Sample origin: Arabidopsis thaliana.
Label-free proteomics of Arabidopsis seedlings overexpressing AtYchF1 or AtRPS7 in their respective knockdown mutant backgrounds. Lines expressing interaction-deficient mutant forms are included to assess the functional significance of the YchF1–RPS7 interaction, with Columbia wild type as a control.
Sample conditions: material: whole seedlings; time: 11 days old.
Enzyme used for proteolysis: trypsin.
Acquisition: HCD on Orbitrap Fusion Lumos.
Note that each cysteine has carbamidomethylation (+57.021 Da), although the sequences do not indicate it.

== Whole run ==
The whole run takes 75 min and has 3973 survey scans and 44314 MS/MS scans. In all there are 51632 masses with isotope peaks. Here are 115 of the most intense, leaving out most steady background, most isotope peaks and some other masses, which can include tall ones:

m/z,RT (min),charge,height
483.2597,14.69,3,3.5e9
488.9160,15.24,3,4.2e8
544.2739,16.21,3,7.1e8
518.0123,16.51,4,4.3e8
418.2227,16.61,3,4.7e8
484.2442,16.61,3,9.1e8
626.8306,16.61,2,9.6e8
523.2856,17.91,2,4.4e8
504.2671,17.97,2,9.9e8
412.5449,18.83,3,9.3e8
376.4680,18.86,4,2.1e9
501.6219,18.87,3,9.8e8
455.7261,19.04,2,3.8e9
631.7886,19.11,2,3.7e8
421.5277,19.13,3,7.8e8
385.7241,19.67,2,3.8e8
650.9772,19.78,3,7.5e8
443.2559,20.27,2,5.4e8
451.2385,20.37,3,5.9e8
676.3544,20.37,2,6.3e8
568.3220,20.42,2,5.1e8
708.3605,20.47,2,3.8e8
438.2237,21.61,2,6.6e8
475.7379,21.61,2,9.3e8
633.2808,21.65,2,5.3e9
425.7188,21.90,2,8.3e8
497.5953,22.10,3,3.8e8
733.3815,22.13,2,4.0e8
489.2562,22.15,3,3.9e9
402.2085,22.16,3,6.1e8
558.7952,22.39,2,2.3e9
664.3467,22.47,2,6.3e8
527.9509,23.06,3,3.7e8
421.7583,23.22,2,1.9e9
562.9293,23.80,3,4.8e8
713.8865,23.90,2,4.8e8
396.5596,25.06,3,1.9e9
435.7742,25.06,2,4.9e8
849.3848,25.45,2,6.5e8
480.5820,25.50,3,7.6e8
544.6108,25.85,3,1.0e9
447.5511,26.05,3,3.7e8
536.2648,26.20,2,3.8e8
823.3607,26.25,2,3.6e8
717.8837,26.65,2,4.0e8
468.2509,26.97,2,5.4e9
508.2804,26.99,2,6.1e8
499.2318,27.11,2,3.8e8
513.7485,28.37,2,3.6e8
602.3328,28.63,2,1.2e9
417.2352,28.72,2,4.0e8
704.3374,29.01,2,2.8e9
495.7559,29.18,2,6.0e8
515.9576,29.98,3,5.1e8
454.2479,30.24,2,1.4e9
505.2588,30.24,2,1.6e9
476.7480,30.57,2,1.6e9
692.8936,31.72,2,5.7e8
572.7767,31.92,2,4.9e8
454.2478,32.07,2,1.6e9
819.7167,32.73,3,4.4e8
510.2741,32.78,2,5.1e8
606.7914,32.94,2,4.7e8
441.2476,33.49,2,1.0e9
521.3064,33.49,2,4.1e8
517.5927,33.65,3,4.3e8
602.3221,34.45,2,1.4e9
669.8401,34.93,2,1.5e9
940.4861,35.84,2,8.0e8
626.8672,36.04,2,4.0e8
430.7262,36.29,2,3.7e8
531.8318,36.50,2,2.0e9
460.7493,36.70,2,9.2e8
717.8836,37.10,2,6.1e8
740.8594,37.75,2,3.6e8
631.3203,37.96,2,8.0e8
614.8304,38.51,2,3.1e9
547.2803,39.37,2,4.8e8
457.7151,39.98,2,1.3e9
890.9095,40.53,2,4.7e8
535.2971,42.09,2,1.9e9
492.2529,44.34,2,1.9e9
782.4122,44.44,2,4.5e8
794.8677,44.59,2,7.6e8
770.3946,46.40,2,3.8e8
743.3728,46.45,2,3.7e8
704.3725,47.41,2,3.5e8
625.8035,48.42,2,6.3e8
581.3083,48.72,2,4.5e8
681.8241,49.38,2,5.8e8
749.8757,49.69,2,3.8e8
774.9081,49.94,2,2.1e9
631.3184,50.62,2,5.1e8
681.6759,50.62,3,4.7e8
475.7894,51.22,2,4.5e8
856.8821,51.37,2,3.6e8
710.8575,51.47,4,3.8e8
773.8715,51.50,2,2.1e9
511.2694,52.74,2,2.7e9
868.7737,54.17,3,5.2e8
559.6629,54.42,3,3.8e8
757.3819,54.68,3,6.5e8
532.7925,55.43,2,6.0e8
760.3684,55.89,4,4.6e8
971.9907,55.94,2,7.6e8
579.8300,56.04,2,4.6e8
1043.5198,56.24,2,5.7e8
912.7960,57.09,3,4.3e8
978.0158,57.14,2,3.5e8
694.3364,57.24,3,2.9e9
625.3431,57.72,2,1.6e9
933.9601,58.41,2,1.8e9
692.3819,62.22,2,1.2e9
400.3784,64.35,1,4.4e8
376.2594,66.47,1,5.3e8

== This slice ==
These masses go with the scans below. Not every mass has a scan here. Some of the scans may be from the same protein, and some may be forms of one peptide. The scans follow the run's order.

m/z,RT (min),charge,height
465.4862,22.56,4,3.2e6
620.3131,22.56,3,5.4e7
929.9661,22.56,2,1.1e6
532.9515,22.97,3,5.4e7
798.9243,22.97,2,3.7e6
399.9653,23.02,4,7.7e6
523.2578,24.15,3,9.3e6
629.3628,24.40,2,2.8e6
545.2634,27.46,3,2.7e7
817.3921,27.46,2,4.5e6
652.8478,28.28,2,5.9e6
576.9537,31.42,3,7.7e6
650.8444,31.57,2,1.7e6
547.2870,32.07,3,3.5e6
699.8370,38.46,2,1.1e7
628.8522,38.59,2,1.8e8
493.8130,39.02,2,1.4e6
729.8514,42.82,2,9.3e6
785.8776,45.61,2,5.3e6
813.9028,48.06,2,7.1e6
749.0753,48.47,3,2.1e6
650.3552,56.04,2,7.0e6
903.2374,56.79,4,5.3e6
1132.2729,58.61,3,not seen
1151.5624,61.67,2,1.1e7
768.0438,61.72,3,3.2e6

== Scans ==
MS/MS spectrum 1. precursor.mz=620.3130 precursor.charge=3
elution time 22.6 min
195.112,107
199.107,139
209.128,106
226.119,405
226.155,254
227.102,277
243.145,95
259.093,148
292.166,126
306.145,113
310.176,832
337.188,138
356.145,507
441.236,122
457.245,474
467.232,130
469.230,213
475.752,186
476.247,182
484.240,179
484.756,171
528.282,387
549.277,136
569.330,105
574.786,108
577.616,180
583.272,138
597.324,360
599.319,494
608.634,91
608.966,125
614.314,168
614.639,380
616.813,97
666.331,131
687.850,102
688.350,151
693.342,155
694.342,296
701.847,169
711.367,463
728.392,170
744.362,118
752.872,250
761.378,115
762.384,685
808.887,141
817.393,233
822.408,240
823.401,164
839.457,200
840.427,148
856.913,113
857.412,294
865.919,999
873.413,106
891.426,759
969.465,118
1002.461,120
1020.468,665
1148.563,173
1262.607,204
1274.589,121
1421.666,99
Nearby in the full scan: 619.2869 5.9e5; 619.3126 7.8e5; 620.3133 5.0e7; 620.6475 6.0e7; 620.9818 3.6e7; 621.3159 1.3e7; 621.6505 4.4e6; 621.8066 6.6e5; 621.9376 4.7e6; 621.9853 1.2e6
Fragment ions: y(2) +YK at 310.176 | y(3) +F at 457.245 | y(4) +A at 528.282 | y(5) +A at 599.319 | y(6) +Y at 762.384 | y(7) +E at 891.426 | y(8) +E at 1020.468 | y(9) +K at 1148.563 | y(9)++ at 574.786 | y(10) +N at 1262.607 | y(11)++ +I at 688.350 | y(12)++ +E at 752.872 | y(13)++ +E at 817.393 | y(14)++ +P at 865.919 | y(14)+++ at 577.616 | b(2) +KP at 226.155 | b(4) +EE at 484.240 | b(5) +I at 597.324 | b(6) +N at 711.367 | b(7) +K at 839.457 | b(8)++ +E at 484.756 | b(9)++ +E at 549.277 | b(11)++ +YA at 666.331 | b(12)++ +A at 701.847 | b(14)++ +FY at 856.913 | y(2)-H2O at 292.166 | y(7)-H2O at 873.413 | y(8)-H2O at 1002.461 | y(12)-NH3++ at 744.362 | y(14)-NH3++ at 857.412 | b(2)-NH3 at 209.128 | b(3)-H2O at 337.188 | b(6)-NH3 at 694.342 | b(8)-H2O++ at 475.752 | b(8)-NH3++ at 476.247 | a(5) at 569.330 | precursor-H2O+++ at 614.314 | precursor-NH3+++ at 614.639 | int. PE-CO at 199.107 | int. PE at 227.102 | int. NK at 243.145 | int. EE at 259.093 | int. YAA at 306.145 | int. PEE at 356.145 | int. PEEI at 469.230 | int. PEEIN at 583.272
First choice: KPEEINKEEYAAFYK
How sure: confident, 99%
Protein: Heat shock protein 90-2 (HSP90-2, P55737) (or a close relative)

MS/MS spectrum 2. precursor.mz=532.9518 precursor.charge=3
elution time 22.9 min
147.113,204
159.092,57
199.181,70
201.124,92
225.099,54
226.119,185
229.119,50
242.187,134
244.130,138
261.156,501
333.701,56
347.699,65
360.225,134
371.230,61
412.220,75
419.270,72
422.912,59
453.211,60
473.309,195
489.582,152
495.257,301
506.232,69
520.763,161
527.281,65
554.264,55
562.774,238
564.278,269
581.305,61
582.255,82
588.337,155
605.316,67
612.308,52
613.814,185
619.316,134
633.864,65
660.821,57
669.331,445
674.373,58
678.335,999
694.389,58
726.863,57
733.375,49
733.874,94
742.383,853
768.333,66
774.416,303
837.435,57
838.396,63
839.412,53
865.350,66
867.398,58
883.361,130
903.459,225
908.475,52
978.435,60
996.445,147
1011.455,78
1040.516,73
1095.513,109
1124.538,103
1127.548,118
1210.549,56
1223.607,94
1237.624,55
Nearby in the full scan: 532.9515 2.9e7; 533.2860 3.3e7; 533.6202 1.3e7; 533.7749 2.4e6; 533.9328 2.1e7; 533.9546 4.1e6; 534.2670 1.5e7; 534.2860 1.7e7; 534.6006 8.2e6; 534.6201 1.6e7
Fragment ions: y(1) +K at 147.113 | y(2) +N at 261.156 | y(3) +V at 360.225 | y(4) +L at 473.309 | y(5) +D at 588.337 | y(6) +W at 774.416 | y(7) +E at 903.459 | y(8) +H at 1040.516 | y(8)++ at 520.763 | y(9) +S at 1127.548 | y(9)++ at 564.278 | y(10)++ +V at 613.814 | y(11)++ +E at 678.335 | y(12)++ +K at 742.383 | y(12)+++ at 495.257 | b(2) +IK at 242.187 | b(3) +E at 371.230 | b(6) +VSH at 694.389 | b(6)++ at 347.699 | b(7)++ +E at 412.220 | b(9) +WD at 1124.538 | b(9)++ at 562.774 | b(10) +L at 1237.624 | b(10)++ at 619.316 | y(2)-NH3 at 244.130 | y(11)-H2O++ at 669.331 | y(12)-H2O++ at 733.375 | y(12)-NH3++ at 733.874 | b(9)-NH3++ at 554.264 | precursor-NH3+++ at 527.281 | int. EV-CO at 201.124 | int. SH at 225.099 | int. EV at 229.119 | int. EVSH at 453.211 | imm(W) at 159.092
First choice: IKEVSHEWDLVNK
How sure: confident, 99%
Protein: Heat shock protein 90-2 (HSP90-2, P55737) (or a close relative)

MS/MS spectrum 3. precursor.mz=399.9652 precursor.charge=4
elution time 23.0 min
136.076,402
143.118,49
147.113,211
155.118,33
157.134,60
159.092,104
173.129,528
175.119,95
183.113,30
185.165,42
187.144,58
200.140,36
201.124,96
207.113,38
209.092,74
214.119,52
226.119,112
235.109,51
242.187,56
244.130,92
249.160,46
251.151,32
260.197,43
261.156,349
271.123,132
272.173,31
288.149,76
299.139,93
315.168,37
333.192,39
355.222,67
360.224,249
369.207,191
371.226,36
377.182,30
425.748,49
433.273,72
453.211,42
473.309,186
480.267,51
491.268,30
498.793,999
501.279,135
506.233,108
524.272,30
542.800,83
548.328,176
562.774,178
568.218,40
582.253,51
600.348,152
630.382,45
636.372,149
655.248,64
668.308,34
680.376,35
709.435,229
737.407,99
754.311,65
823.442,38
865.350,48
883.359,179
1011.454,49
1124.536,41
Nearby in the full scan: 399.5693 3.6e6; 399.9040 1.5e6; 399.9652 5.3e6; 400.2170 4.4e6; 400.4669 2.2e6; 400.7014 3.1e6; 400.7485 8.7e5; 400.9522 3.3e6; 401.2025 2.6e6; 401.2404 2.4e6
Same neutral mass as scan 2, at another charge and at about the same time. Recurring here: that scan's b(2), b(3), b(9), b(9)++, y(1), y(2), y(3) and y(4).
Fragment ions: y(1) +K at 147.113 | y(2) +N at 261.156 | y(3) +V at 360.224 | y(4) +L at 473.309 | b(2) +IK at 242.187 | b(3) +E at 371.226 | b(9) at 1124.536 | b(9)++ at 562.774 | y(2)-NH3 at 244.130 | int. EVSH at 453.211 | int. HEWD at 568.218 | imm(W) at 159.092
First choice: IKEVSHEWDLVNK
How sure: confident, 99%
Protein: Heat shock protein 90-2 (HSP90-2, P55737) (or a close relative)

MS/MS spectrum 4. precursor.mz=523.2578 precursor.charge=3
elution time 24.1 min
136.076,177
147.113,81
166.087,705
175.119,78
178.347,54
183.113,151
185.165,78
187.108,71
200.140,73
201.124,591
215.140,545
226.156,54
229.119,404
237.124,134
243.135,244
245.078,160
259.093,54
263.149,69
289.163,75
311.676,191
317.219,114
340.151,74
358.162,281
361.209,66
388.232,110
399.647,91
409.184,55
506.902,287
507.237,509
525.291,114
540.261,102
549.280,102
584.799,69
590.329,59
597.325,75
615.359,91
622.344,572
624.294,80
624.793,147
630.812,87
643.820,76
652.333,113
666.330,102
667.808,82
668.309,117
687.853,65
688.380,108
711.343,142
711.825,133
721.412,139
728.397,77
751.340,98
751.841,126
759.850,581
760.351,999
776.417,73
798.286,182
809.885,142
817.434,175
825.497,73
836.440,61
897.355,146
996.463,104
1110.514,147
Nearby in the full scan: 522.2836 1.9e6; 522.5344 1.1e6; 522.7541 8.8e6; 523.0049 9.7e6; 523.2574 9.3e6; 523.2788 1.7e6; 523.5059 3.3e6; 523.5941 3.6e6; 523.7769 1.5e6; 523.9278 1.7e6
Relative to scan 1, this peptide measures about 291.17 Da lighter. Shared peaks include scan 1's b(2), b(5), b(9)++ and b(11)++. Shifted by that mass: that scan's y(4) to 237.124 (y(2) here).
Fragment ions: y(1) +F at 166.087 | y(2) +A at 237.124 | b(2) +KP at 226.156 | b(5) +EEI at 597.325 | b(9)++ at 549.280 | b(10)++ +Y at 630.812 | b(11)++ +A at 666.330 | y(12)-NH3++ at 711.825 | imm(Y) at 136.076
First choice: KPEEINKEEYAAF
How sure: confident, 99%
Protein: Heat shock protein 90-2 (HSP90-2, P55737) (or a close relative)

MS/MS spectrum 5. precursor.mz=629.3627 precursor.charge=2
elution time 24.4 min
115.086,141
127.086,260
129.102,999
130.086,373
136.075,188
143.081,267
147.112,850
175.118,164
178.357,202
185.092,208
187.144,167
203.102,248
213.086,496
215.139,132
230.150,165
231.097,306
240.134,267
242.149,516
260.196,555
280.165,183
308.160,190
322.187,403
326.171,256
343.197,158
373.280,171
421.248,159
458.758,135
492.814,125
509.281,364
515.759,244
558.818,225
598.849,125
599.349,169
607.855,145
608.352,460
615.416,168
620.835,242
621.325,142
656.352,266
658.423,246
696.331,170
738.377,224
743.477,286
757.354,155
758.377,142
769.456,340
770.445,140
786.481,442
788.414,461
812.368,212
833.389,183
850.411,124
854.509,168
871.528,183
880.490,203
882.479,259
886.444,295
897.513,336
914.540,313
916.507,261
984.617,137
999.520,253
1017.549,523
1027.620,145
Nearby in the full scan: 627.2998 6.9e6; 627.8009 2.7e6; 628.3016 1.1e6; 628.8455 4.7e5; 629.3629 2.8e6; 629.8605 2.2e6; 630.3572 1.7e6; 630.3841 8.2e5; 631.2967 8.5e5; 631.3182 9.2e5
Fragment ions: y(1) +K at 147.112 | y(2) +L at 260.196 | y(3) +I at 373.280 | y(5) +NK[Carbamyl] at 658.423 | y(6) +Q at 786.481 | y(7) +Q at 914.540 | y(8) +L at 1027.620 | b(2) +ET at 231.097 | y(1)-H2O at 129.102 | y(1)-NH3 at 130.086 | y(6)-NH3 at 769.456 | y(7)-NH3 at 897.513 | b(2)-H2O at 213.086 | b(3)-H2O at 326.171 | b(6)-H2O at 696.331 | a(2) at 203.102 | int. TLQ at 343.197
First choice: ETLQQNK[Carbamyl]ILK
How sure: fairly confident, 90%
Protein: Heat shock protein 90-2 (HSP90-2, P55737) (or a close relative)

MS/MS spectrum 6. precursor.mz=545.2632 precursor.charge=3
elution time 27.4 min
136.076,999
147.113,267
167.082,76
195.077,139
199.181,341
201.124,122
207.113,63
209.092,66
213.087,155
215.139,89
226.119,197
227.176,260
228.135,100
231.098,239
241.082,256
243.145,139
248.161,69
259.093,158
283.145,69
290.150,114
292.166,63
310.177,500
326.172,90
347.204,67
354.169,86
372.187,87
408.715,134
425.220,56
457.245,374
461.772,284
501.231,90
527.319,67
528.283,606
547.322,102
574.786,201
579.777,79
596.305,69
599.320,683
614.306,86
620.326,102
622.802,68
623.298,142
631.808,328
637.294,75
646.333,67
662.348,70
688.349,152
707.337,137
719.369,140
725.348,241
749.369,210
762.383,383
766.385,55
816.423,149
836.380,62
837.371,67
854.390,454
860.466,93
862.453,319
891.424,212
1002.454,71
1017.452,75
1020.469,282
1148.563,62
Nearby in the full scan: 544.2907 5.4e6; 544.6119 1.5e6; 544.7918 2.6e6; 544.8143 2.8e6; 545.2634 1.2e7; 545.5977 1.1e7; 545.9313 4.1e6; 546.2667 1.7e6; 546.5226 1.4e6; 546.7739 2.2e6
Relative to scan 1, this peptide measures about 225.15 Da lighter. Shared peaks include that scan's y(4), y(5), y(6), y(7), y(8), y(9), y(9)++ and y(11)++. Moved by the same mass, divided by the ion's charge: that scan's b(4) to 259.093 (b(2) here), b(8)++ to 372.187 (b(6)++ here).
Fragment ions: y(1) +K at 147.113 | y(2) +Y at 310.177 | y(3) +F at 457.245 | y(4) +A at 528.283 | y(5) +A at 599.320 | y(6) +Y at 762.383 | y(7) +E at 891.424 | y(8) +E at 1020.469 | y(9) +K at 1148.563 | y(9)++ at 574.786 | y(10)++ +N at 631.808 | y(11)++ +I at 688.349 | b(2) +EE at 259.093 | b(6)++ at 372.187 | y(2)-H2O at 292.166 | y(8)-H2O at 1002.454 | y(10)-H2O++ at 622.802 | y(10)-NH3++ at 623.298 | b(2)-H2O at 241.082 | b(3)-H2O at 354.169 | b(5)-H2O at 596.305 | b(6)-H2O at 725.348 | b(7)-H2O at 854.390 | b(8)-H2O at 1017.452 | a(2) at 231.098 | int. IN at 228.135 | int. NK at 243.145 | int. AAF at 290.150 | int. NKEE at 501.231 | imm(Y) at 136.076
First choice: EEINKEEYAAFYK
How sure: confident, 99%
Protein: Heat shock protein 90-2 (HSP90-2, P55737) (or a close relative)

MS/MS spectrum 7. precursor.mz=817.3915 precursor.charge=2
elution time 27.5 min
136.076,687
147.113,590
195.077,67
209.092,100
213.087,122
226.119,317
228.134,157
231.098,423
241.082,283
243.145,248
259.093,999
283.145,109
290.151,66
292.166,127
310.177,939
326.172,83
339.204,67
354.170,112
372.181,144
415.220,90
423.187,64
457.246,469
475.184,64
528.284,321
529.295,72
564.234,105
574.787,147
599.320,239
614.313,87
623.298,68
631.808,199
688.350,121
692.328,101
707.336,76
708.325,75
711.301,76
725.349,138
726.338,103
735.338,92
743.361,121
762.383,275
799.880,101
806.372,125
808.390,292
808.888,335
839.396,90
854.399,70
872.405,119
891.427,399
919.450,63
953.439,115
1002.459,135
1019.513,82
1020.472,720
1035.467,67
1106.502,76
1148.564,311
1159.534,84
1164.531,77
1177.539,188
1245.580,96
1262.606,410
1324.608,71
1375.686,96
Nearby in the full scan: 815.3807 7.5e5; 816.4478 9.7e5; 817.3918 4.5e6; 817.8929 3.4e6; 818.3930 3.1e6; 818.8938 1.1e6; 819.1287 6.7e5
The same neutral mass as scan 6, at another charge and at about the same time. Recurring here: that scan's y(5), y(6), y(7), y(8), y(9), y(9)++, y(10)++ and y(11)++.
Fragment ions: y(1) +K at 147.113 | y(2) +Y at 310.177 | y(3) +F at 457.246 | y(4) +A at 528.284 | y(5) +A at 599.320 | y(6) +Y at 762.383 | y(7) +E at 891.427 | y(8) +E at 1020.472 | y(9) +K at 1148.564 | y(9)++ at 574.787 | y(10) +N at 1262.606 | y(10)++ at 631.808 | y(11) +I at 1375.686 | y(11)++ at 688.350 | b(2) +EE at 259.093 | b(3) +I at 372.181 | b(5) +NK at 614.313 | b(6) +E at 743.361 | b(7) +E at 872.405 | b(8) +Y at 1035.467 | b(9) +A at 1106.502 | b(10) +A at 1177.539 | b(11) +F at 1324.608 | y(2)-H2O at 292.166 | y(8)-H2O at 1002.459 | y(10)-NH3 at 1245.580 | y(10)-NH3++ at 623.298 | b(2)-H2O at 241.082 | b(3)-H2O at 354.170 | b(6)-H2O at 725.349 | b(6)-NH3 at 726.338 | b(7)-H2O at 854.399 | b(10)-H2O at 1159.534 | b(12)-H2O++ at 735.338 | a(2) at 231.098 | precursor-H2O++ at 808.390 | int. IN at 228.134 | int. NK at 243.145 | int. AAF at 290.151 | imm(Y) at 136.076 | precursor-H2O++ iso1 at 808.888
First choice: EEINKEEYAAFYK
How sure: confident, 99%
Protein: Heat shock protein 90-2 (HSP90-2, P55737) (or a close relative)

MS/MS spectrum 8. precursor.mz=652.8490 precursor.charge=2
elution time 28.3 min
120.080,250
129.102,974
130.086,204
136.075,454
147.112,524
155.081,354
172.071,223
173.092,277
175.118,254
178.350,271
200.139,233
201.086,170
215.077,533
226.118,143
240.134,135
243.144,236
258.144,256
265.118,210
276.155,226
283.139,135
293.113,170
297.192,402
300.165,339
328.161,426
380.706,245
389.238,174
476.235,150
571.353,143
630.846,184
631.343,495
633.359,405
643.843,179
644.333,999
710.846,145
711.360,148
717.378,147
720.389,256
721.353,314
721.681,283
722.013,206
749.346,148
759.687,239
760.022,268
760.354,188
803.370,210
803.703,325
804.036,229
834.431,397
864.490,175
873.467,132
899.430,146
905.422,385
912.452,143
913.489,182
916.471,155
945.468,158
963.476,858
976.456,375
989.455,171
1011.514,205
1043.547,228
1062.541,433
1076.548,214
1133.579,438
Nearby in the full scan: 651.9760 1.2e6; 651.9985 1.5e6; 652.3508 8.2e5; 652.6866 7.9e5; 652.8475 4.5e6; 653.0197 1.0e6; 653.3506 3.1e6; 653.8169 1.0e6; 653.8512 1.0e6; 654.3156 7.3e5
Fragment ions: y(1) +K at 147.112 | y(2) +E at 276.155 | y(3) +L at 389.238 | y(5) +PF at 633.359 | y(6) +S at 720.389 | y(7) +N at 834.431 | y(8) +E at 963.476 | y(9) +V at 1062.541 | y(10) +A at 1133.579 | b(2) +[Carbamyl]-KA at 243.144 | y(1)-H2O at 129.102 | y(1)-NH3 at 130.086 | y(2)-H2O at 258.144 | y(8)-H2O at 945.468 | b(2)-NH3 at 226.118 | b(8)-NH3 at 899.430 | b(9)-H2O at 1011.514 | precursor-H2O++ at 643.843 | precursor-NH3++ at 644.333 | imm(F) at 120.080
First choice: [Carbamyl]-KAVENSPFLEK
How sure: tentative, 45%
Could also be: K[Carbamyl]AVENSPFLEK (tentative, 45%)
Protein: Heat shock protein 90-2 (HSP90-2, P55737) (or a close relative)

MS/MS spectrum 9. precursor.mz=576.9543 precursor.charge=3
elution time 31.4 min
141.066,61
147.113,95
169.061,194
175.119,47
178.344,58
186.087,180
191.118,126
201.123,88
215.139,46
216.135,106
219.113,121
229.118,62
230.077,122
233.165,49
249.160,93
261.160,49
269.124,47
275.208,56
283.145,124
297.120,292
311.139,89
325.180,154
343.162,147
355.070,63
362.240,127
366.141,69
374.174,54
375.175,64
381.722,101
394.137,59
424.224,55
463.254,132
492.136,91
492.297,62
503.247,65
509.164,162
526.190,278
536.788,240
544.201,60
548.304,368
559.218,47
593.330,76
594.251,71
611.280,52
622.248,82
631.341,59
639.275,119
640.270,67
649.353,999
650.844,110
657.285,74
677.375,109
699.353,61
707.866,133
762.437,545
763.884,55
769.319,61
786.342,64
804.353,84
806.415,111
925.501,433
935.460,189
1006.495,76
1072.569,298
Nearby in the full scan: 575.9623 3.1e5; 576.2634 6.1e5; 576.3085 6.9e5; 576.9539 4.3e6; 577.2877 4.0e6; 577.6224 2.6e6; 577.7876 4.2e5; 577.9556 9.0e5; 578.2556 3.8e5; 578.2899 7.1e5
Fragment ions: y(1) +K at 147.113 | y(2) +K at 275.208 | y(3) +S at 362.240 | y(5) +GE at 548.304 | y(6) +T at 649.353 | y(6)++ at 325.180 | y(7) +I at 762.437 | y(7)++ at 381.722 | y(8) +Y at 925.501 | y(8)++ at 463.254 | y(9) +F at 1072.569 | y(9)++ at 536.788 | y(10)++ +I at 593.330 | y(11)++ +D at 650.844 | y(12)++ +N at 707.866 | b(5) at 544.201 | b(6) +I at 657.285 | b(7) +F at 804.353 | y(6)-H2O at 631.341 | y(12)-NH3++ at 699.353 | b(2)-H2O at 169.061 | b(3)-H2O at 297.120 | b(5)-H2O at 526.190 | b(6)-H2O at 639.275 | b(7)-H2O at 786.342 | int. GQ at 186.087 | int. DI-CO at 201.123 | int. IT at 215.139 | int. SK at 216.135 | int. DI at 229.118 | int. ND at 230.077 | int. IF-CO at 233.165 | int. IF at 261.160 | int. FY-CO at 283.145 | int. FY at 311.139 | int. NDI at 343.162 | int. IFY at 424.224
First choice: EGQNDIFYITGESKK
How sure: confident, 99%
Protein: Heat shock protein 90-2 (HSP90-2, P55737) (or a close relative)

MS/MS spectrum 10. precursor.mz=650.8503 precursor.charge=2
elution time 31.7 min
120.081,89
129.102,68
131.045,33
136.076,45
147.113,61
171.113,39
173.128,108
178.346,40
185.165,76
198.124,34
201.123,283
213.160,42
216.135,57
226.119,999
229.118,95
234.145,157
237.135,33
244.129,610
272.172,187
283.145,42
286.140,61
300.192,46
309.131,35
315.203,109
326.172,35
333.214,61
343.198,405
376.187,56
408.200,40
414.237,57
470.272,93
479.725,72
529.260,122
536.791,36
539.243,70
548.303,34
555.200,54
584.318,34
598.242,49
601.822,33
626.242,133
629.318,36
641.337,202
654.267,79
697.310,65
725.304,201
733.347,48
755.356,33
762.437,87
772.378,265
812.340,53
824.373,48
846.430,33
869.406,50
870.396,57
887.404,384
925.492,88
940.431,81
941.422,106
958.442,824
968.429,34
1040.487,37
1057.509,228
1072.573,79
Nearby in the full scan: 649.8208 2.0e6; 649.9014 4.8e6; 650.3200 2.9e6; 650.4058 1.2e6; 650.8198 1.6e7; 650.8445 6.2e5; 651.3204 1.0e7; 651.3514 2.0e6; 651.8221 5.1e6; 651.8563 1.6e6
Fragment ions: y(1) +K at 147.113 | y(5) at 548.303 | y(7) +IT at 762.437 | y(8) +Y at 925.492 | y(9) +F at 1072.573 | y(9)++ at 536.791 | b(2) +DI at 229.118 | b(3) +F at 376.187 | y(1)-H2O at 129.102 | y(10)-H2O++ at 584.318 | a(2) at 201.123 | imm(F) at 120.081 | imm(Y) at 136.076
First choice: DIFYITGESKK
How sure: doubtful, 35%
Protein: Heat shock protein 90-2 (HSP90-2, P55737) (or a close relative), if the peptide is right

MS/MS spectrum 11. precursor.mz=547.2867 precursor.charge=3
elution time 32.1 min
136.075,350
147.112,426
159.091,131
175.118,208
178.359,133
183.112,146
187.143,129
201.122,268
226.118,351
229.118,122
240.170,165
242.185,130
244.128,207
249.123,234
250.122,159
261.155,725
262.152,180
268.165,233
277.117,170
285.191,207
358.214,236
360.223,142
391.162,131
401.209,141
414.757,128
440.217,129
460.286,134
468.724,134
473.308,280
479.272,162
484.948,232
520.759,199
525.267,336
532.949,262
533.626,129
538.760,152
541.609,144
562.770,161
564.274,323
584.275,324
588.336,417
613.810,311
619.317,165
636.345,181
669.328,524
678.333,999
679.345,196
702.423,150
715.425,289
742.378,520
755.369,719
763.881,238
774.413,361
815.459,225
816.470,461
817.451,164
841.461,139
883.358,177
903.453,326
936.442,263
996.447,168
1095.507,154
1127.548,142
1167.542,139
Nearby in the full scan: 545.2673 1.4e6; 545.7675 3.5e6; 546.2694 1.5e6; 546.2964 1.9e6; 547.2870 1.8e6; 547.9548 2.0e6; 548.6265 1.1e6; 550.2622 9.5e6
Against scan 2, this peptide measures about 43.00 Da heavier. The peaks in common include that scan's y(5), y(6), y(7), y(8)++, y(9), y(9)++, y(10)++ and y(11)++. Shifted by that mass, divided by the ion's charge: scan 2's b(2) to 285.191, b(9) to 1167.542, b(9)++ to 584.275, y(12)++ to 763.881.
Fragment ions: y(1) +K at 147.112 | y(2) +N at 261.155 | y(3) +V at 360.223 | y(4) +L at 473.308 | y(5) +D at 588.336 | y(6) +W at 774.413 | y(7) +E at 903.453 | y(8)++ +H at 520.759 | y(9) +S at 1127.548 | y(9)++ at 564.274 | y(10)++ +V at 613.810 | y(11)++ +E at 678.333 | y(12)++ +K[Carbamyl] at 763.881 | b(2) +IK[Carbamyl] at 285.191 | b(9) at 1167.542 | b(9)++ at 584.275 | y(2)-NH3 at 244.128 | y(11)-H2O++ at 669.328 | y(12)-NH3++ at 755.369 | b(2)-NH3 at 268.165 | precursor-NH3+++ at 541.609 | int. EV-CO at 201.122 | int. EV at 229.118 | imm(W) at 159.091
First choice: IK[Carbamyl]EVSHEWDLVNK
How sure: fairly confident, 85%
Protein: Heat shock protein 90-2 (HSP90-2, P55737) (or a close relative)

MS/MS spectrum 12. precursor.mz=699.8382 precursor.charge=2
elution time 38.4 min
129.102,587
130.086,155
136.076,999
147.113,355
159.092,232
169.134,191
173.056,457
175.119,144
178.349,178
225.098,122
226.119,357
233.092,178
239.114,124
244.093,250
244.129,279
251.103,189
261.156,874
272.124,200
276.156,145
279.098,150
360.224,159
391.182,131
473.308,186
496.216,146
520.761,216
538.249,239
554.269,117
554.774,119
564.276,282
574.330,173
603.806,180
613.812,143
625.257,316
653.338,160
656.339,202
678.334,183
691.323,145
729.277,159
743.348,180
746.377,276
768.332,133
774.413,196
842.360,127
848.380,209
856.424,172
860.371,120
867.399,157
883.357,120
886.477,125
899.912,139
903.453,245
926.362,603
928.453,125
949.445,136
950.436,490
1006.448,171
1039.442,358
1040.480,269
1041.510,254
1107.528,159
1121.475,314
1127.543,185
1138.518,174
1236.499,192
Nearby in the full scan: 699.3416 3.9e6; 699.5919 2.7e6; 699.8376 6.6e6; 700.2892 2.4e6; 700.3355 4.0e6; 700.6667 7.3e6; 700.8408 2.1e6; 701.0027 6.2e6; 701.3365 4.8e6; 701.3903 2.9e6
Compared with scan 11, the neutral mass is about 241.18 Da lighter. The peaks in common include that scan's y(3), y(4), y(6), y(7), y(8)++, y(9), y(9)++ and y(10)++. Shifted by that mass: scan 11's b(9) to 926.362 (b(7) here).
Fragment ions: y(1) +K at 147.113 | y(2) +N at 261.156 | y(3) +V at 360.224 | y(4) +L at 473.308 | y(6) +WD at 774.413 | y(7) +E at 903.453 | y(8)++ +H at 520.761 | y(9) +S at 1127.543 | y(9)++ at 564.276 | y(10)++ +V at 613.812 | b(1) +[Carbamyl]-E at 173.056 | b(2) +V at 272.124 | b(4) +SH at 496.216 | b(5) +E at 625.257 | b(7) +WD at 926.362 | b(8) +L at 1039.442 | b(9) +V at 1138.518 | y(1)-H2O at 129.102 | y(1)-NH3 at 130.086 | a(2) at 244.129 | precursor-NH3++ at 691.323 | imm(W) at 159.092
First choice: [Carbamyl]-EVSHEWDLVNK
How sure: fairly confident, 90%
Protein: Heat shock protein 90-2 (HSP90-2, P55737) (or a close relative)

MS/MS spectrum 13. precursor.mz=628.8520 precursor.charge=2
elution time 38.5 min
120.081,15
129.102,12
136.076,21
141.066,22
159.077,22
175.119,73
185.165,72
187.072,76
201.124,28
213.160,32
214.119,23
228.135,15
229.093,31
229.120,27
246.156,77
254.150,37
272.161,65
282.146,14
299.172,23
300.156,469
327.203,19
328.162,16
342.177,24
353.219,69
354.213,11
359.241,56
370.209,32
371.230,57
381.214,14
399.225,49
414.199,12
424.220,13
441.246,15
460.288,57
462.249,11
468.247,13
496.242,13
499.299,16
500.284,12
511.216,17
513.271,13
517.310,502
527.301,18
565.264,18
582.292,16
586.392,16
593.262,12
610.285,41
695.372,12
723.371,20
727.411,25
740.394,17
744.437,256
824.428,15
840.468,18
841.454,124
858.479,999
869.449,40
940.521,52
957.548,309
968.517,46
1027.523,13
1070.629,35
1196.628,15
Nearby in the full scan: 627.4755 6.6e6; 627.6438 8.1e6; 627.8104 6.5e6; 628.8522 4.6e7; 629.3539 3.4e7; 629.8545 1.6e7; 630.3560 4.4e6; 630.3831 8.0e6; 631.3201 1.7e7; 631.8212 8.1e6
Fragment ions: y(1) +R at 175.119 | y(2) +A at 246.156 | y(3) +I at 359.241 | y(4) +T at 460.288 | y(5) +G at 517.310 | y(7) +NL at 744.437 | y(8) +N at 858.479 | y(9) +V at 957.548 | y(10) +L at 1070.629 | b(2) +AD at 187.072 | b(3) +L at 300.156 | b(4) +V at 399.225 | b(5) +N at 513.271 | b(7) +NL at 740.394 | y(5)-H2O at 499.299 | y(5)-NH3 at 500.284 | y(7)-NH3 at 727.411 | y(8)-H2O at 840.468 | y(8)-NH3 at 841.454 | y(9)-NH3 at 940.521 | y(10)-NH3++ at 527.301 | b(3)-H2O at 282.146 | b(4)-H2O at 381.214 | b(5)-NH3 at 496.242 | b(6)-NH3 at 610.285 | b(7)-NH3 at 723.371 | a(2) at 159.077 | a(3) at 272.161 | a(4) at 371.230 | int. LV-CO at 185.165 | int. DL-CO at 201.124 | int. LV at 213.160 | int. VN at 214.119 | int. NL at 228.135 | int. NN at 229.093 | int. DL at 229.120 | int. LVN at 327.203 | int. VNN at 328.162 | int. NNL at 342.177 | int. LVNN at 441.246
First choice: ADLVNNLGTIAR
How sure: confident, 99%
Protein: Heat shock protein 90-2 (HSP90-2, P55737) (or a close relative)

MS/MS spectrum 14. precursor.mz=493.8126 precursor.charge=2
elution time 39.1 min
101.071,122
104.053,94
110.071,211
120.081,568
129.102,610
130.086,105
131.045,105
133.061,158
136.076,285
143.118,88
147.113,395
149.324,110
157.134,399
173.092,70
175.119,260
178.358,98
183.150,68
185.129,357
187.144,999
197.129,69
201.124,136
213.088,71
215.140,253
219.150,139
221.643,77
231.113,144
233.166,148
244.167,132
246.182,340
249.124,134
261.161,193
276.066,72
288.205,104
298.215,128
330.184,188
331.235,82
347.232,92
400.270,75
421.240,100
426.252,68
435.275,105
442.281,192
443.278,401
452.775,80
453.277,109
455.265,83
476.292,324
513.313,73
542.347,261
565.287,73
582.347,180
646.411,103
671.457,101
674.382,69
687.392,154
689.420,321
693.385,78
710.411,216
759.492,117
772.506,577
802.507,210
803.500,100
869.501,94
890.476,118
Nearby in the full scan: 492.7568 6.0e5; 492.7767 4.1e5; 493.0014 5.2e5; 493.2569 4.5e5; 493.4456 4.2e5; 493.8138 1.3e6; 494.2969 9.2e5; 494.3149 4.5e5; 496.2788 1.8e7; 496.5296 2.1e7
Fragment ions: y(1) +R at 175.119 | y(3) +PK[Carbamyl] at 443.278 | y(4) +V at 542.347 | y(5) +F at 689.420 | y(6) +L at 802.507 | b(2) +AI at 185.129 | b(3) +L at 298.215 | y(3)-NH3 at 426.252 | a(2) at 157.134 | imm(F) at 120.081
First choice: AILFVPK[Carbamyl]R
How sure: fairly confident, 90%
Protein: Heat shock protein 90-2 (HSP90-2, P55737) (or a close relative)

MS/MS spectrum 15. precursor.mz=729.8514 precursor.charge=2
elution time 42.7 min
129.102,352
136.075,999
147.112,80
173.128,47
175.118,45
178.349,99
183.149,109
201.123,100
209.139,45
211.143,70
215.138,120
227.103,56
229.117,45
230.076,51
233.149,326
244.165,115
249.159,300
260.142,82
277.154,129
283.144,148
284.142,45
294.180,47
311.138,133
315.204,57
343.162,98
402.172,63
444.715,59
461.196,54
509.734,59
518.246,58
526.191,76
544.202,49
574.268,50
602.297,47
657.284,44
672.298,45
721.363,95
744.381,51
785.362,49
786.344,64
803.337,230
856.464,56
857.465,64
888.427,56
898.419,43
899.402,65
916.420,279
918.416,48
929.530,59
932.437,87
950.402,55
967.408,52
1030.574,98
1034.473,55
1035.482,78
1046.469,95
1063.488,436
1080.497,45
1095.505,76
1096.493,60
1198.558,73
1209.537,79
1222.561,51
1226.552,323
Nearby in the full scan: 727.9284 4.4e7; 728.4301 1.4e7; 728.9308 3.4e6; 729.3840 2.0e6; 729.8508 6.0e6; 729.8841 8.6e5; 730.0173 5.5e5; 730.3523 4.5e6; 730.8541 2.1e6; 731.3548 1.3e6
Fragment ions: y(2) +IT at 233.149 | b(2) +MK at 260.142 | b(5) +EGQ at 574.268 | b(7) +ND at 803.337 | b(7)++ at 402.172 | b(8) +I at 916.420 | b(9) +F at 1063.488 | b(10) +Y at 1226.552 | y(2)-H2O at 215.138 | b(9)-NH3 at 1046.469 | a(8) at 888.427 | a(10) at 1198.558 | int. DI-CO at 201.123 | int. DI at 229.117 | int. ND at 230.076 | int. YI-CO at 249.159 | int. YI at 277.154 | int. FY-CO at 283.144 | int. FY at 311.138 | int. NDI at 343.162 | imm(Y) at 136.075
First choice: MKEGQNDIFYIT
How sure: fairly confident, 95%
Protein: Heat shock protein 90-2 (HSP90-2, P55737) (or a close relative)

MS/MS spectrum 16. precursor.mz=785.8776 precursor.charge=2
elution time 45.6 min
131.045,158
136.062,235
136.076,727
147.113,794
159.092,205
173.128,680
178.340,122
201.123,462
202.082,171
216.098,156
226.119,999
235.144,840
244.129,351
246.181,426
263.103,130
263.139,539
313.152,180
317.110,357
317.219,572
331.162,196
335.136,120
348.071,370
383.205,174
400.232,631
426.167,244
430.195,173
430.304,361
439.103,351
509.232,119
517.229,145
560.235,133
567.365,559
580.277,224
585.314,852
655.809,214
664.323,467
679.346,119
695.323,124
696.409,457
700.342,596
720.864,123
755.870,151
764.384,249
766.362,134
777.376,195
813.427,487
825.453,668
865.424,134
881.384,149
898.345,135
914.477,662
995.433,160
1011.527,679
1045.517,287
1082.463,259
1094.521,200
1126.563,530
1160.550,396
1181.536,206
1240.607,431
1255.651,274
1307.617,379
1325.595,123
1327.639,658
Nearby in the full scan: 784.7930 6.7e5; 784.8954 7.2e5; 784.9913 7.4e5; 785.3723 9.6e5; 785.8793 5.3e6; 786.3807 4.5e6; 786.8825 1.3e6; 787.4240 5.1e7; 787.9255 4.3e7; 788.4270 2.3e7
Fragment ions: y(1) +K at 147.113 | y(2) +V at 246.181 | y(3) +A at 317.219 | y(4) +L at 430.304 | y(5) +H at 567.365 | y(6) +E at 696.409 | y(7) +E at 825.453 | y(8) +W at 1011.527 | y(9) +D at 1126.563 | y(10) +N at 1240.607 | y(11) +S at 1327.639 | y(11)++ at 664.323 | y(12)++ +L at 720.864 | b(1) +[Carbamyl]-S at 131.045 | b(2) +L at 244.129 | b(3) +S at 331.162 | b(5) +ND at 560.235 | b(11) at 1325.595 | y(11)-NH3++ at 655.809 | b(2)-H2O at 226.119 | b(3)-H2O at 313.152 | precursor-NH3++ at 777.376 | int. LS-CO at 173.128 | int. LS at 201.123 | int. SN at 202.082 | int. SND at 317.110 | int. LSND at 430.195 | imm(W) at 159.092
First choice: [Carbamyl]-SLSNDWEEHLAVK
How sure: fairly confident, 90%
Protein: Heat shock protein 90-2 (HSP90-2, P55737) (or a close relative)

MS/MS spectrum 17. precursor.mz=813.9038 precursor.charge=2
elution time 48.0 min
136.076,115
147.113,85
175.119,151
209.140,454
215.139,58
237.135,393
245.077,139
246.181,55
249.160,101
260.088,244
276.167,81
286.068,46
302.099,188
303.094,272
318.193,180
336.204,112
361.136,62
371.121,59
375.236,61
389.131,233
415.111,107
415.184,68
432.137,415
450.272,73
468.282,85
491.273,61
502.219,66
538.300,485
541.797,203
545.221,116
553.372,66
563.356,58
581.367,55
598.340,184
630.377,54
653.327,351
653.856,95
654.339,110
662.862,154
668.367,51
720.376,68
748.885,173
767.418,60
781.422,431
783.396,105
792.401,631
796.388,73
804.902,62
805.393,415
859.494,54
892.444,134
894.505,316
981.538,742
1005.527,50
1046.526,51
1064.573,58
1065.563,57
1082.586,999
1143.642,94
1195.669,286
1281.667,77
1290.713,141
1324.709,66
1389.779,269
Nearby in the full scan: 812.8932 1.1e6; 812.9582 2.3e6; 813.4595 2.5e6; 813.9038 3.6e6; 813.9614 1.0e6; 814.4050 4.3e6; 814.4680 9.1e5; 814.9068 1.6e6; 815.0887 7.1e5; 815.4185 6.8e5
Fragment ions: y(1) +R at 175.119 | y(2) +T at 276.167 | y(3) +V at 375.236 | y(4) +Y at 538.300 | y(5) +D at 653.327 | y(6) +K at 781.422 | y(7) +L at 894.505 | y(8) +S at 981.538 | y(8)++ at 491.273 | y(9) +T at 1082.586 | y(9)++ at 541.797 | y(10) +L at 1195.669 | y(10)++ at 598.340 | y(11) +E at 1324.709 | y(11)++ at 662.862 | y(12)++ +D at 720.376 | y(13)++ +G at 748.885 | b(3) +[Carbamyl]-SGD at 303.094 | b(4) +E at 432.137 | b(5) +L at 545.221 | y(9)-H2O at 1064.573 | y(9)-NH3 at 1065.563 | y(11)-H2O++ at 653.856 | precursor-H2O++ at 804.902 | precursor-NH3++ at 805.393 | int. LT at 215.139 | int. DE at 245.077 | int. GDE at 302.099 | int. GDEL at 415.184 | imm(Y) at 136.076
First choice: [Carbamyl]-SGDELTSLKDYVTR
How sure: fairly confident, 85%
Protein: Heat shock protein 90-2 (HSP90-2, P55737) (or a close relative)

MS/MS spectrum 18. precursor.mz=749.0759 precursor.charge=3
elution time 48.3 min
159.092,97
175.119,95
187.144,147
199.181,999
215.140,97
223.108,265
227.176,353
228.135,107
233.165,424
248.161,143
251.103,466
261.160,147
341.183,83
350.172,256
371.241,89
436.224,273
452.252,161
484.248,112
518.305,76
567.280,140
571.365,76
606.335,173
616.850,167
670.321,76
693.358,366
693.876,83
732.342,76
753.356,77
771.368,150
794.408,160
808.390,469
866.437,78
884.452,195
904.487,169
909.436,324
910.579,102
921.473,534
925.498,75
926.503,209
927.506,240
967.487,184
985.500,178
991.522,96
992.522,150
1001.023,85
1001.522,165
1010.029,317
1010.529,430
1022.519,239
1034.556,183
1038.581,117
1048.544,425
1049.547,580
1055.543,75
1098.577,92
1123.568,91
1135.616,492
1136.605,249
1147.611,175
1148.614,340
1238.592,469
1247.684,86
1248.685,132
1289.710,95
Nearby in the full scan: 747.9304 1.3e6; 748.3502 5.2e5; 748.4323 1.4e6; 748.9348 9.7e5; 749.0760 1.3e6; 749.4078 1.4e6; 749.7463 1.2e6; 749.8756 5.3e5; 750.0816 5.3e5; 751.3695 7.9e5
Fragment ions: y(2) +TK at 248.161 | y(4) +GM at 436.224 | y(6) +GI at 606.335 | y(7) +S at 693.358 | y(8) +D at 808.390 | y(9) +I at 921.473 | y(10) +I at 1034.556 | y(11) +T at 1135.616 | y(12) +L at 1248.685 | y(19)++ at 1010.029 | b(2) +II at 227.176 | y(19)-H2O++ at 1001.023 | y(19)-NH3++ at 1001.522 | b(18)-NH3++ at 925.498 | a(2) at 199.181 | int. GIG at 228.135 | int. PDK at 341.183 | int. PDKTNN at 670.321 | y(19)++ iso1 at 1010.529
First choice: IIPDKTNNTLTIIDSGIGMTK
How sure: confident, 99%
Protein: Heat shock protein 90-2 (HSP90-2, P55737) (or a close relative)

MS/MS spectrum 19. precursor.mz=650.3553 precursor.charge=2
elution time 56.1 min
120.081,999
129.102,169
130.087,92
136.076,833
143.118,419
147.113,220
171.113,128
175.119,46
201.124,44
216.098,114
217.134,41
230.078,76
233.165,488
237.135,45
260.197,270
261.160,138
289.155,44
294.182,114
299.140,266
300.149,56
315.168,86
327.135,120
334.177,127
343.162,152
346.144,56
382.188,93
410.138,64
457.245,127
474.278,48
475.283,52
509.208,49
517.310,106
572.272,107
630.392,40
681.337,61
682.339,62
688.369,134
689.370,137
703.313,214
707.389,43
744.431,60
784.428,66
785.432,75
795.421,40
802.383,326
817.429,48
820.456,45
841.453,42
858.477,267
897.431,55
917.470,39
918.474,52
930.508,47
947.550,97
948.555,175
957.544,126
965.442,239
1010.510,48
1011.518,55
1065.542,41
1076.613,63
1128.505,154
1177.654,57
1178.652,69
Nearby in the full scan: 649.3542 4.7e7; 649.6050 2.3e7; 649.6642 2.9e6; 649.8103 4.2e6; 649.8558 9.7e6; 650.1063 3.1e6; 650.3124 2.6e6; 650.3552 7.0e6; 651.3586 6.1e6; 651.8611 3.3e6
Fragment ions: y(1) +R at 175.119 | y(5) at 517.310 | y(6) +L at 630.392 | y(7) +N at 744.431 | y(8) +N at 858.477 | y(9) +V at 957.544 | b(2) +[Carbamyl]-AD at 230.078 | b(3) +L at 343.162 | y(8)-NH3 at 841.453 | a(3) at 315.168
First choice: [Carbamyl]-ADLVNNLGTIAR
How sure: doubtful, 35%
Protein: Heat shock protein 90-2 (HSP90-2, P55737) (or a close relative), if the peptide is right

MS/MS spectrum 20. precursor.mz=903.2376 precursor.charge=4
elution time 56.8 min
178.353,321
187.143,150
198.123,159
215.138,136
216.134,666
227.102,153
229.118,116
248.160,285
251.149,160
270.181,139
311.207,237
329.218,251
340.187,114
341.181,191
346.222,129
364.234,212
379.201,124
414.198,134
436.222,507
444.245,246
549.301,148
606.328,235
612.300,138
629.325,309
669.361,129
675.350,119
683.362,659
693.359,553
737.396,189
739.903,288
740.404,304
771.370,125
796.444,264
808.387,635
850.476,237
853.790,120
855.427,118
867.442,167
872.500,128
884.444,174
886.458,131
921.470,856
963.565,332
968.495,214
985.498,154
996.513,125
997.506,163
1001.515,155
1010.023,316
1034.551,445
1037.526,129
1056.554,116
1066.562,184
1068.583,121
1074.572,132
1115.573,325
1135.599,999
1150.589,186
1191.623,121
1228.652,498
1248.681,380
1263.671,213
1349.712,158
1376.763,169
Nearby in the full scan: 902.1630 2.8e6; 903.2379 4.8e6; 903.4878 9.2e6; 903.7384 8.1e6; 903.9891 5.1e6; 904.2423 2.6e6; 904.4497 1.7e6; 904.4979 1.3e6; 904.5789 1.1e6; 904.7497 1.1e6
Against scan 18, this peptide measures about 1364.72 Da heavier. The peaks in common include scan 18's y(6), y(7), y(8), y(9), y(10), y(11), y(12) and y(19)++.
Fragment ions: y(2) +TK at 248.160 | y(3) +M at 379.201 | y(4) +G at 436.222 | y(5) +I at 549.301 | y(6) +G at 606.328 | y(7) +S at 693.359 | y(8) +D at 808.387 | y(9) +I at 921.470 | y(10) +I at 1034.551 | y(11) +T at 1135.599 | y(12) +L at 1248.681 | y(19)++ at 1010.023 | y(20)++ +I at 1066.562 | y(22)++ +HI at 1191.623 | b(2) +SK at 216.134 | b(3) +L at 329.218 | b(4) +D at 444.245 | b(6) +GQ at 629.325 | b(8) +PE at 855.427 | b(9) +L at 968.495 | b(10) +F at 1115.573 | b(11) +I at 1228.652 | b(12)++ +H at 683.362 | b(13)++ +I at 739.903 | b(14)++ +I at 796.444 | y(7)-H2O at 675.350 | y(19)-NH3++ at 1001.515 | b(2)-H2O at 198.123 | b(3)-H2O at 311.207 | b(6)-NH3 at 612.300 | int. TL-CO at 187.143 | int. TL at 215.138 | int. PE at 227.102 | int. LD at 229.118 | int. IH at 251.149 | int. PEL at 340.187 | int. PDK at 341.181 | int. IHI at 364.234 | int. LDGQ at 414.198 | int. PELFIH at 737.396 | b(13)++ iso1 at 740.404
First choice: SKLDGQPELFIHIIPDKTNNTLTIIDSGIGMTK
How sure: confident, 99%
Protein: Heat shock protein 90-2 (HSP90-2, P55737) (or a close relative)

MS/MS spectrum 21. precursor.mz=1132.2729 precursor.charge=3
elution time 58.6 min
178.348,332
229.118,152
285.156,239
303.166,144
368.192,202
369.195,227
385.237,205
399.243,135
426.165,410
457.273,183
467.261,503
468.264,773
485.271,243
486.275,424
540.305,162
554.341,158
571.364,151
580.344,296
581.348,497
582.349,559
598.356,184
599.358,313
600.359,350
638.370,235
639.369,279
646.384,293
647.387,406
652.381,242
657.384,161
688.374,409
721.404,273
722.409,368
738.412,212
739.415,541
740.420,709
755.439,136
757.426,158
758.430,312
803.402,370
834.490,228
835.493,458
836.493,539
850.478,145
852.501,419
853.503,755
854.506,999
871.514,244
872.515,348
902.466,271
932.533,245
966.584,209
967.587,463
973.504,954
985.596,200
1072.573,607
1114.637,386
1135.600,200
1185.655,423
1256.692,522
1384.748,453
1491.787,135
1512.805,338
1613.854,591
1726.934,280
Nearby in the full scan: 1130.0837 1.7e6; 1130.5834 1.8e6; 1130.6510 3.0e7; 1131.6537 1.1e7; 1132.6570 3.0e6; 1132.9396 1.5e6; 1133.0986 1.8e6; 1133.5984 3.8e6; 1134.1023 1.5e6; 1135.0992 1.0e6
Fragment ions: y(11) at 1135.600 | b(2) +LD at 229.118
First choice: LDGQPELFIHIIPDKTNNTLTIIDSGIGMTK
How sure: tentative, 60%
Protein: Heat shock protein 90-2 (HSP90-2, P55737) (or a close relative), if the peptide is right
Further peaks fit a co-eluting peptide: FDYILTQQALVAVDSGAAINR/2 at m/z 1133.10, with b(3) at 426.165 | y(7) at 688.374 | y(8) at 803.402 | y(9) at 902.466 | y(10) at 973.504 | y(11) at 1072.573 | y(12) at 1185.655 | y(13) at 1256.692 | y(14) at 1384.748 | y(15) at 1512.805 | y(16) at 1613.854 | y(17) at 1726.934

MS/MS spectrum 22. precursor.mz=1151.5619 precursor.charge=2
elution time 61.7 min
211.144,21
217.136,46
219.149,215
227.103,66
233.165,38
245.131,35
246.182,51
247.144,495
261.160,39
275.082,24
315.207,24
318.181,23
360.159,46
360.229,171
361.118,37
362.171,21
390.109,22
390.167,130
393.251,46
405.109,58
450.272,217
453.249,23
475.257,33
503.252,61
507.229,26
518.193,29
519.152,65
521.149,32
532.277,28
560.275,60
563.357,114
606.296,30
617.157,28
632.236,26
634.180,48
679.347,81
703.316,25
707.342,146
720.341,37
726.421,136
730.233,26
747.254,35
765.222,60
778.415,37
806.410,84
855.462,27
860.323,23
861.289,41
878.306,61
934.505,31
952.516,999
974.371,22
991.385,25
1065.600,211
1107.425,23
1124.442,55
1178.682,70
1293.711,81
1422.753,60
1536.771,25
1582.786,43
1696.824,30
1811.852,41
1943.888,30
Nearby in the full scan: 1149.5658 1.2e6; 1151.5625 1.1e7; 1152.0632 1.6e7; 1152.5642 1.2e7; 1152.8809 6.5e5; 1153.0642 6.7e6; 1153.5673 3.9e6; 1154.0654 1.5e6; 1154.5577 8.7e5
Fragment ions: y(2) +VK at 246.182 | y(3) +F at 393.251 | y(4) +G at 450.272 | y(5) +L at 563.357 | y(6) +Y at 726.421 | y(7) +E at 855.462 | y(8) +P at 952.516 | y(9) +I at 1065.600 | y(10) +I at 1178.682 | y(11) +D at 1293.711 | y(12) +E at 1422.753 | y(13) +C at 1582.786 | y(14) +N at 1696.824 | y(15) +D at 1811.852 | b(2) +VF at 247.144 | b(3) +I at 360.229 | b(5) +MD at 606.296 | b(6) +N at 720.341 | b(9) +CED at 1124.442 | y(8)-H2O at 934.505 | b(6)-NH3 at 703.316 | a(2) at 219.149 | int. IP at 211.144 | int. IM-CO at 217.136 | int. PE at 227.103 | int. FI-CO at 233.165 | int. IM at 245.131 | int. FI at 261.160 | int. NC at 275.082 | int. LGF at 318.181 | int. IMD at 360.159 | int. MDN at 361.118 | int. DNC at 390.109 | int. PEY at 390.167 | int. CED at 405.109 | int. IPEY at 503.252 | int. FIMD at 507.229 | int. CEDI at 518.193 | int. DNCE at 519.152 | int. MDNC at 521.149 | int. PEYLG at 560.275 | int. PEYLGF at 707.342
First choice: VFIMDNCEDIIPEYLGFVK
How sure: confident, 99%
Protein: Heat shock protein 90-2 (HSP90-2, P55737) (or a close relative)

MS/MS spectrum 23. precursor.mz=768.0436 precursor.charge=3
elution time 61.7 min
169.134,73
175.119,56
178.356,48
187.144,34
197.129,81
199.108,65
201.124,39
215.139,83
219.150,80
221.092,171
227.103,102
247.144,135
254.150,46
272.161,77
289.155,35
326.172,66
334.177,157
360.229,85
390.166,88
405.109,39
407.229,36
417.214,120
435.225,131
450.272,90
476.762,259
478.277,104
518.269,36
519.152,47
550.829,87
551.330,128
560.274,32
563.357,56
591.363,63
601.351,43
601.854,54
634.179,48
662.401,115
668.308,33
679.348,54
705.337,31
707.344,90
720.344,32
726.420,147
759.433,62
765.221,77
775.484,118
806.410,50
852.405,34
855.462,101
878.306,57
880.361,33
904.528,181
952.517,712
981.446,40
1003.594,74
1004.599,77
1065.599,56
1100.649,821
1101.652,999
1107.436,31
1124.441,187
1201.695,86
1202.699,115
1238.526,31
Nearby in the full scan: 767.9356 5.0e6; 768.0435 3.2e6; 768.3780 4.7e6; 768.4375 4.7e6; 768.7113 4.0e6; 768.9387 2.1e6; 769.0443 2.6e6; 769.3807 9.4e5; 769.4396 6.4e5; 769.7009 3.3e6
The same neutral mass as scan 22, at another charge and at about the same time. Recurring here: scan 22's b(6), b(9), y(4), y(5), y(6), y(7), y(8) and y(9).
Fragment ions: y(3)++ +FVK at 197.129 | y(4) +G at 450.272 | y(5) +L at 563.357 | y(6) +Y at 726.420 | y(7) +E at 855.462 | y(8) +P at 952.517 | y(8)++ at 476.762 | y(9) +I at 1065.599 | b(2) +VF at 247.144 | b(3) +I at 360.229 | b(6) +MDN at 720.344 | b(9) +CED at 1124.441 | a(2) at 219.150 | int. YLG at 334.177 | int. PEY at 390.166 | int. CED at 405.109 | int. DNCE at 519.152 | int. PEYLG at 560.274 | int. PEYLGF at 707.344
First choice: VFIMDNCEDIIPEYLGFVK
How sure: confident, 99%
Protein: Heat shock protein 90-2 (HSP90-2, P55737) (or a close relative)

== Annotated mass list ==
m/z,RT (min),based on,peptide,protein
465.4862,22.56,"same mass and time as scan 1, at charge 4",KPEEINKEEYAAFYK,HSP90-2 (or a close relative)
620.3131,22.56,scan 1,KPEEINKEEYAAFYK,HSP90-2 (or a close relative)
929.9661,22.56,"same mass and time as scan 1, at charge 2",KPEEINKEEYAAFYK,HSP90-2 (or a close relative)
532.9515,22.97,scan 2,IKEVSHEWDLVNK,HSP90-2 (or a close relative)
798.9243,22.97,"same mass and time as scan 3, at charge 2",IKEVSHEWDLVNK,HSP90-2 (or a close relative)
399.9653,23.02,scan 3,IKEVSHEWDLVNK,HSP90-2 (or a close relative)
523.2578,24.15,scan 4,KPEEINKEEYAAF,HSP90-2 (or a close relative)
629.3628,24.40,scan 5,ETLQQNK[Carbamyl]ILK,HSP90-2 (or a close relative)
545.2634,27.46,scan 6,EEINKEEYAAFYK,HSP90-2 (or a close relative)
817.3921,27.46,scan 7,EEINKEEYAAFYK,HSP90-2 (or a close relative)
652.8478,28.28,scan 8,[Carbamyl]-KAVENSPFLEK (site uncertain),HSP90-2 (or a close relative)
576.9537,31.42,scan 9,EGQNDIFYITGESKK,HSP90-2 (or a close relative)
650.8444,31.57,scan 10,DIFYITGESKK (only a guess),"HSP90-2 (or a close relative), if the peptide is right"
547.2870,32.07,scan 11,IK[Carbamyl]EVSHEWDLVNK,HSP90-2 (or a close relative)
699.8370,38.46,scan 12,[Carbamyl]-EVSHEWDLVNK,HSP90-2 (or a close relative)
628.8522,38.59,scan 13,ADLVNNLGTIAR,HSP90-2 (or a close relative)
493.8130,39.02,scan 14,AILFVPK[Carbamyl]R,HSP90-2 (or a close relative)
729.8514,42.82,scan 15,MKEGQNDIFYIT,HSP90-2 (or a close relative)
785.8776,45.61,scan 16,[Carbamyl]-SLSNDWEEHLAVK,HSP90-2 (or a close relative)
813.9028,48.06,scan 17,[Carbamyl]-SGDELTSLKDYVTR,HSP90-2 (or a close relative)
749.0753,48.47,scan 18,IIPDKTNNTLTIIDSGIGMTK,HSP90-2 (or a close relative)
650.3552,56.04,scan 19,[Carbamyl]-ADLVNNLGTIAR (only a guess),"HSP90-2 (or a close relative), if the peptide is right"
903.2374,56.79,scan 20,SKLDGQPELFIHIIPDKTNNTLTIIDSGIGMTK,HSP90-2 (or a close relative)
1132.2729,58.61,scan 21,LDGQPELFIHIIPDKTNNTLTIIDSGIGMTK (uncertain),"HSP90-2 (or a close relative), if the peptide is right"
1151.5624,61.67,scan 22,VFIMDNCEDIIPEYLGFVK,HSP90-2 (or a close relative)
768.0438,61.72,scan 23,VFIMDNCEDIIPEYLGFVK,HSP90-2 (or a close relative)

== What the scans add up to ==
- Scans 1, 2, 3, 4, 5, 6, 7, 8, 9, 11, 12, 13, 14, 15, 16, 17, 18, 20, 22 and 23: 16 peptides of Heat shock protein 90-2 (HSP90-2, P55737). These scans cover residues 55-99, 251-263, 271-298, 310-317, 339-357, 372-381 and 441-481 of its 699 residues. Each could also come from a close relative. Scans 10, 19 and 21 may belong here too.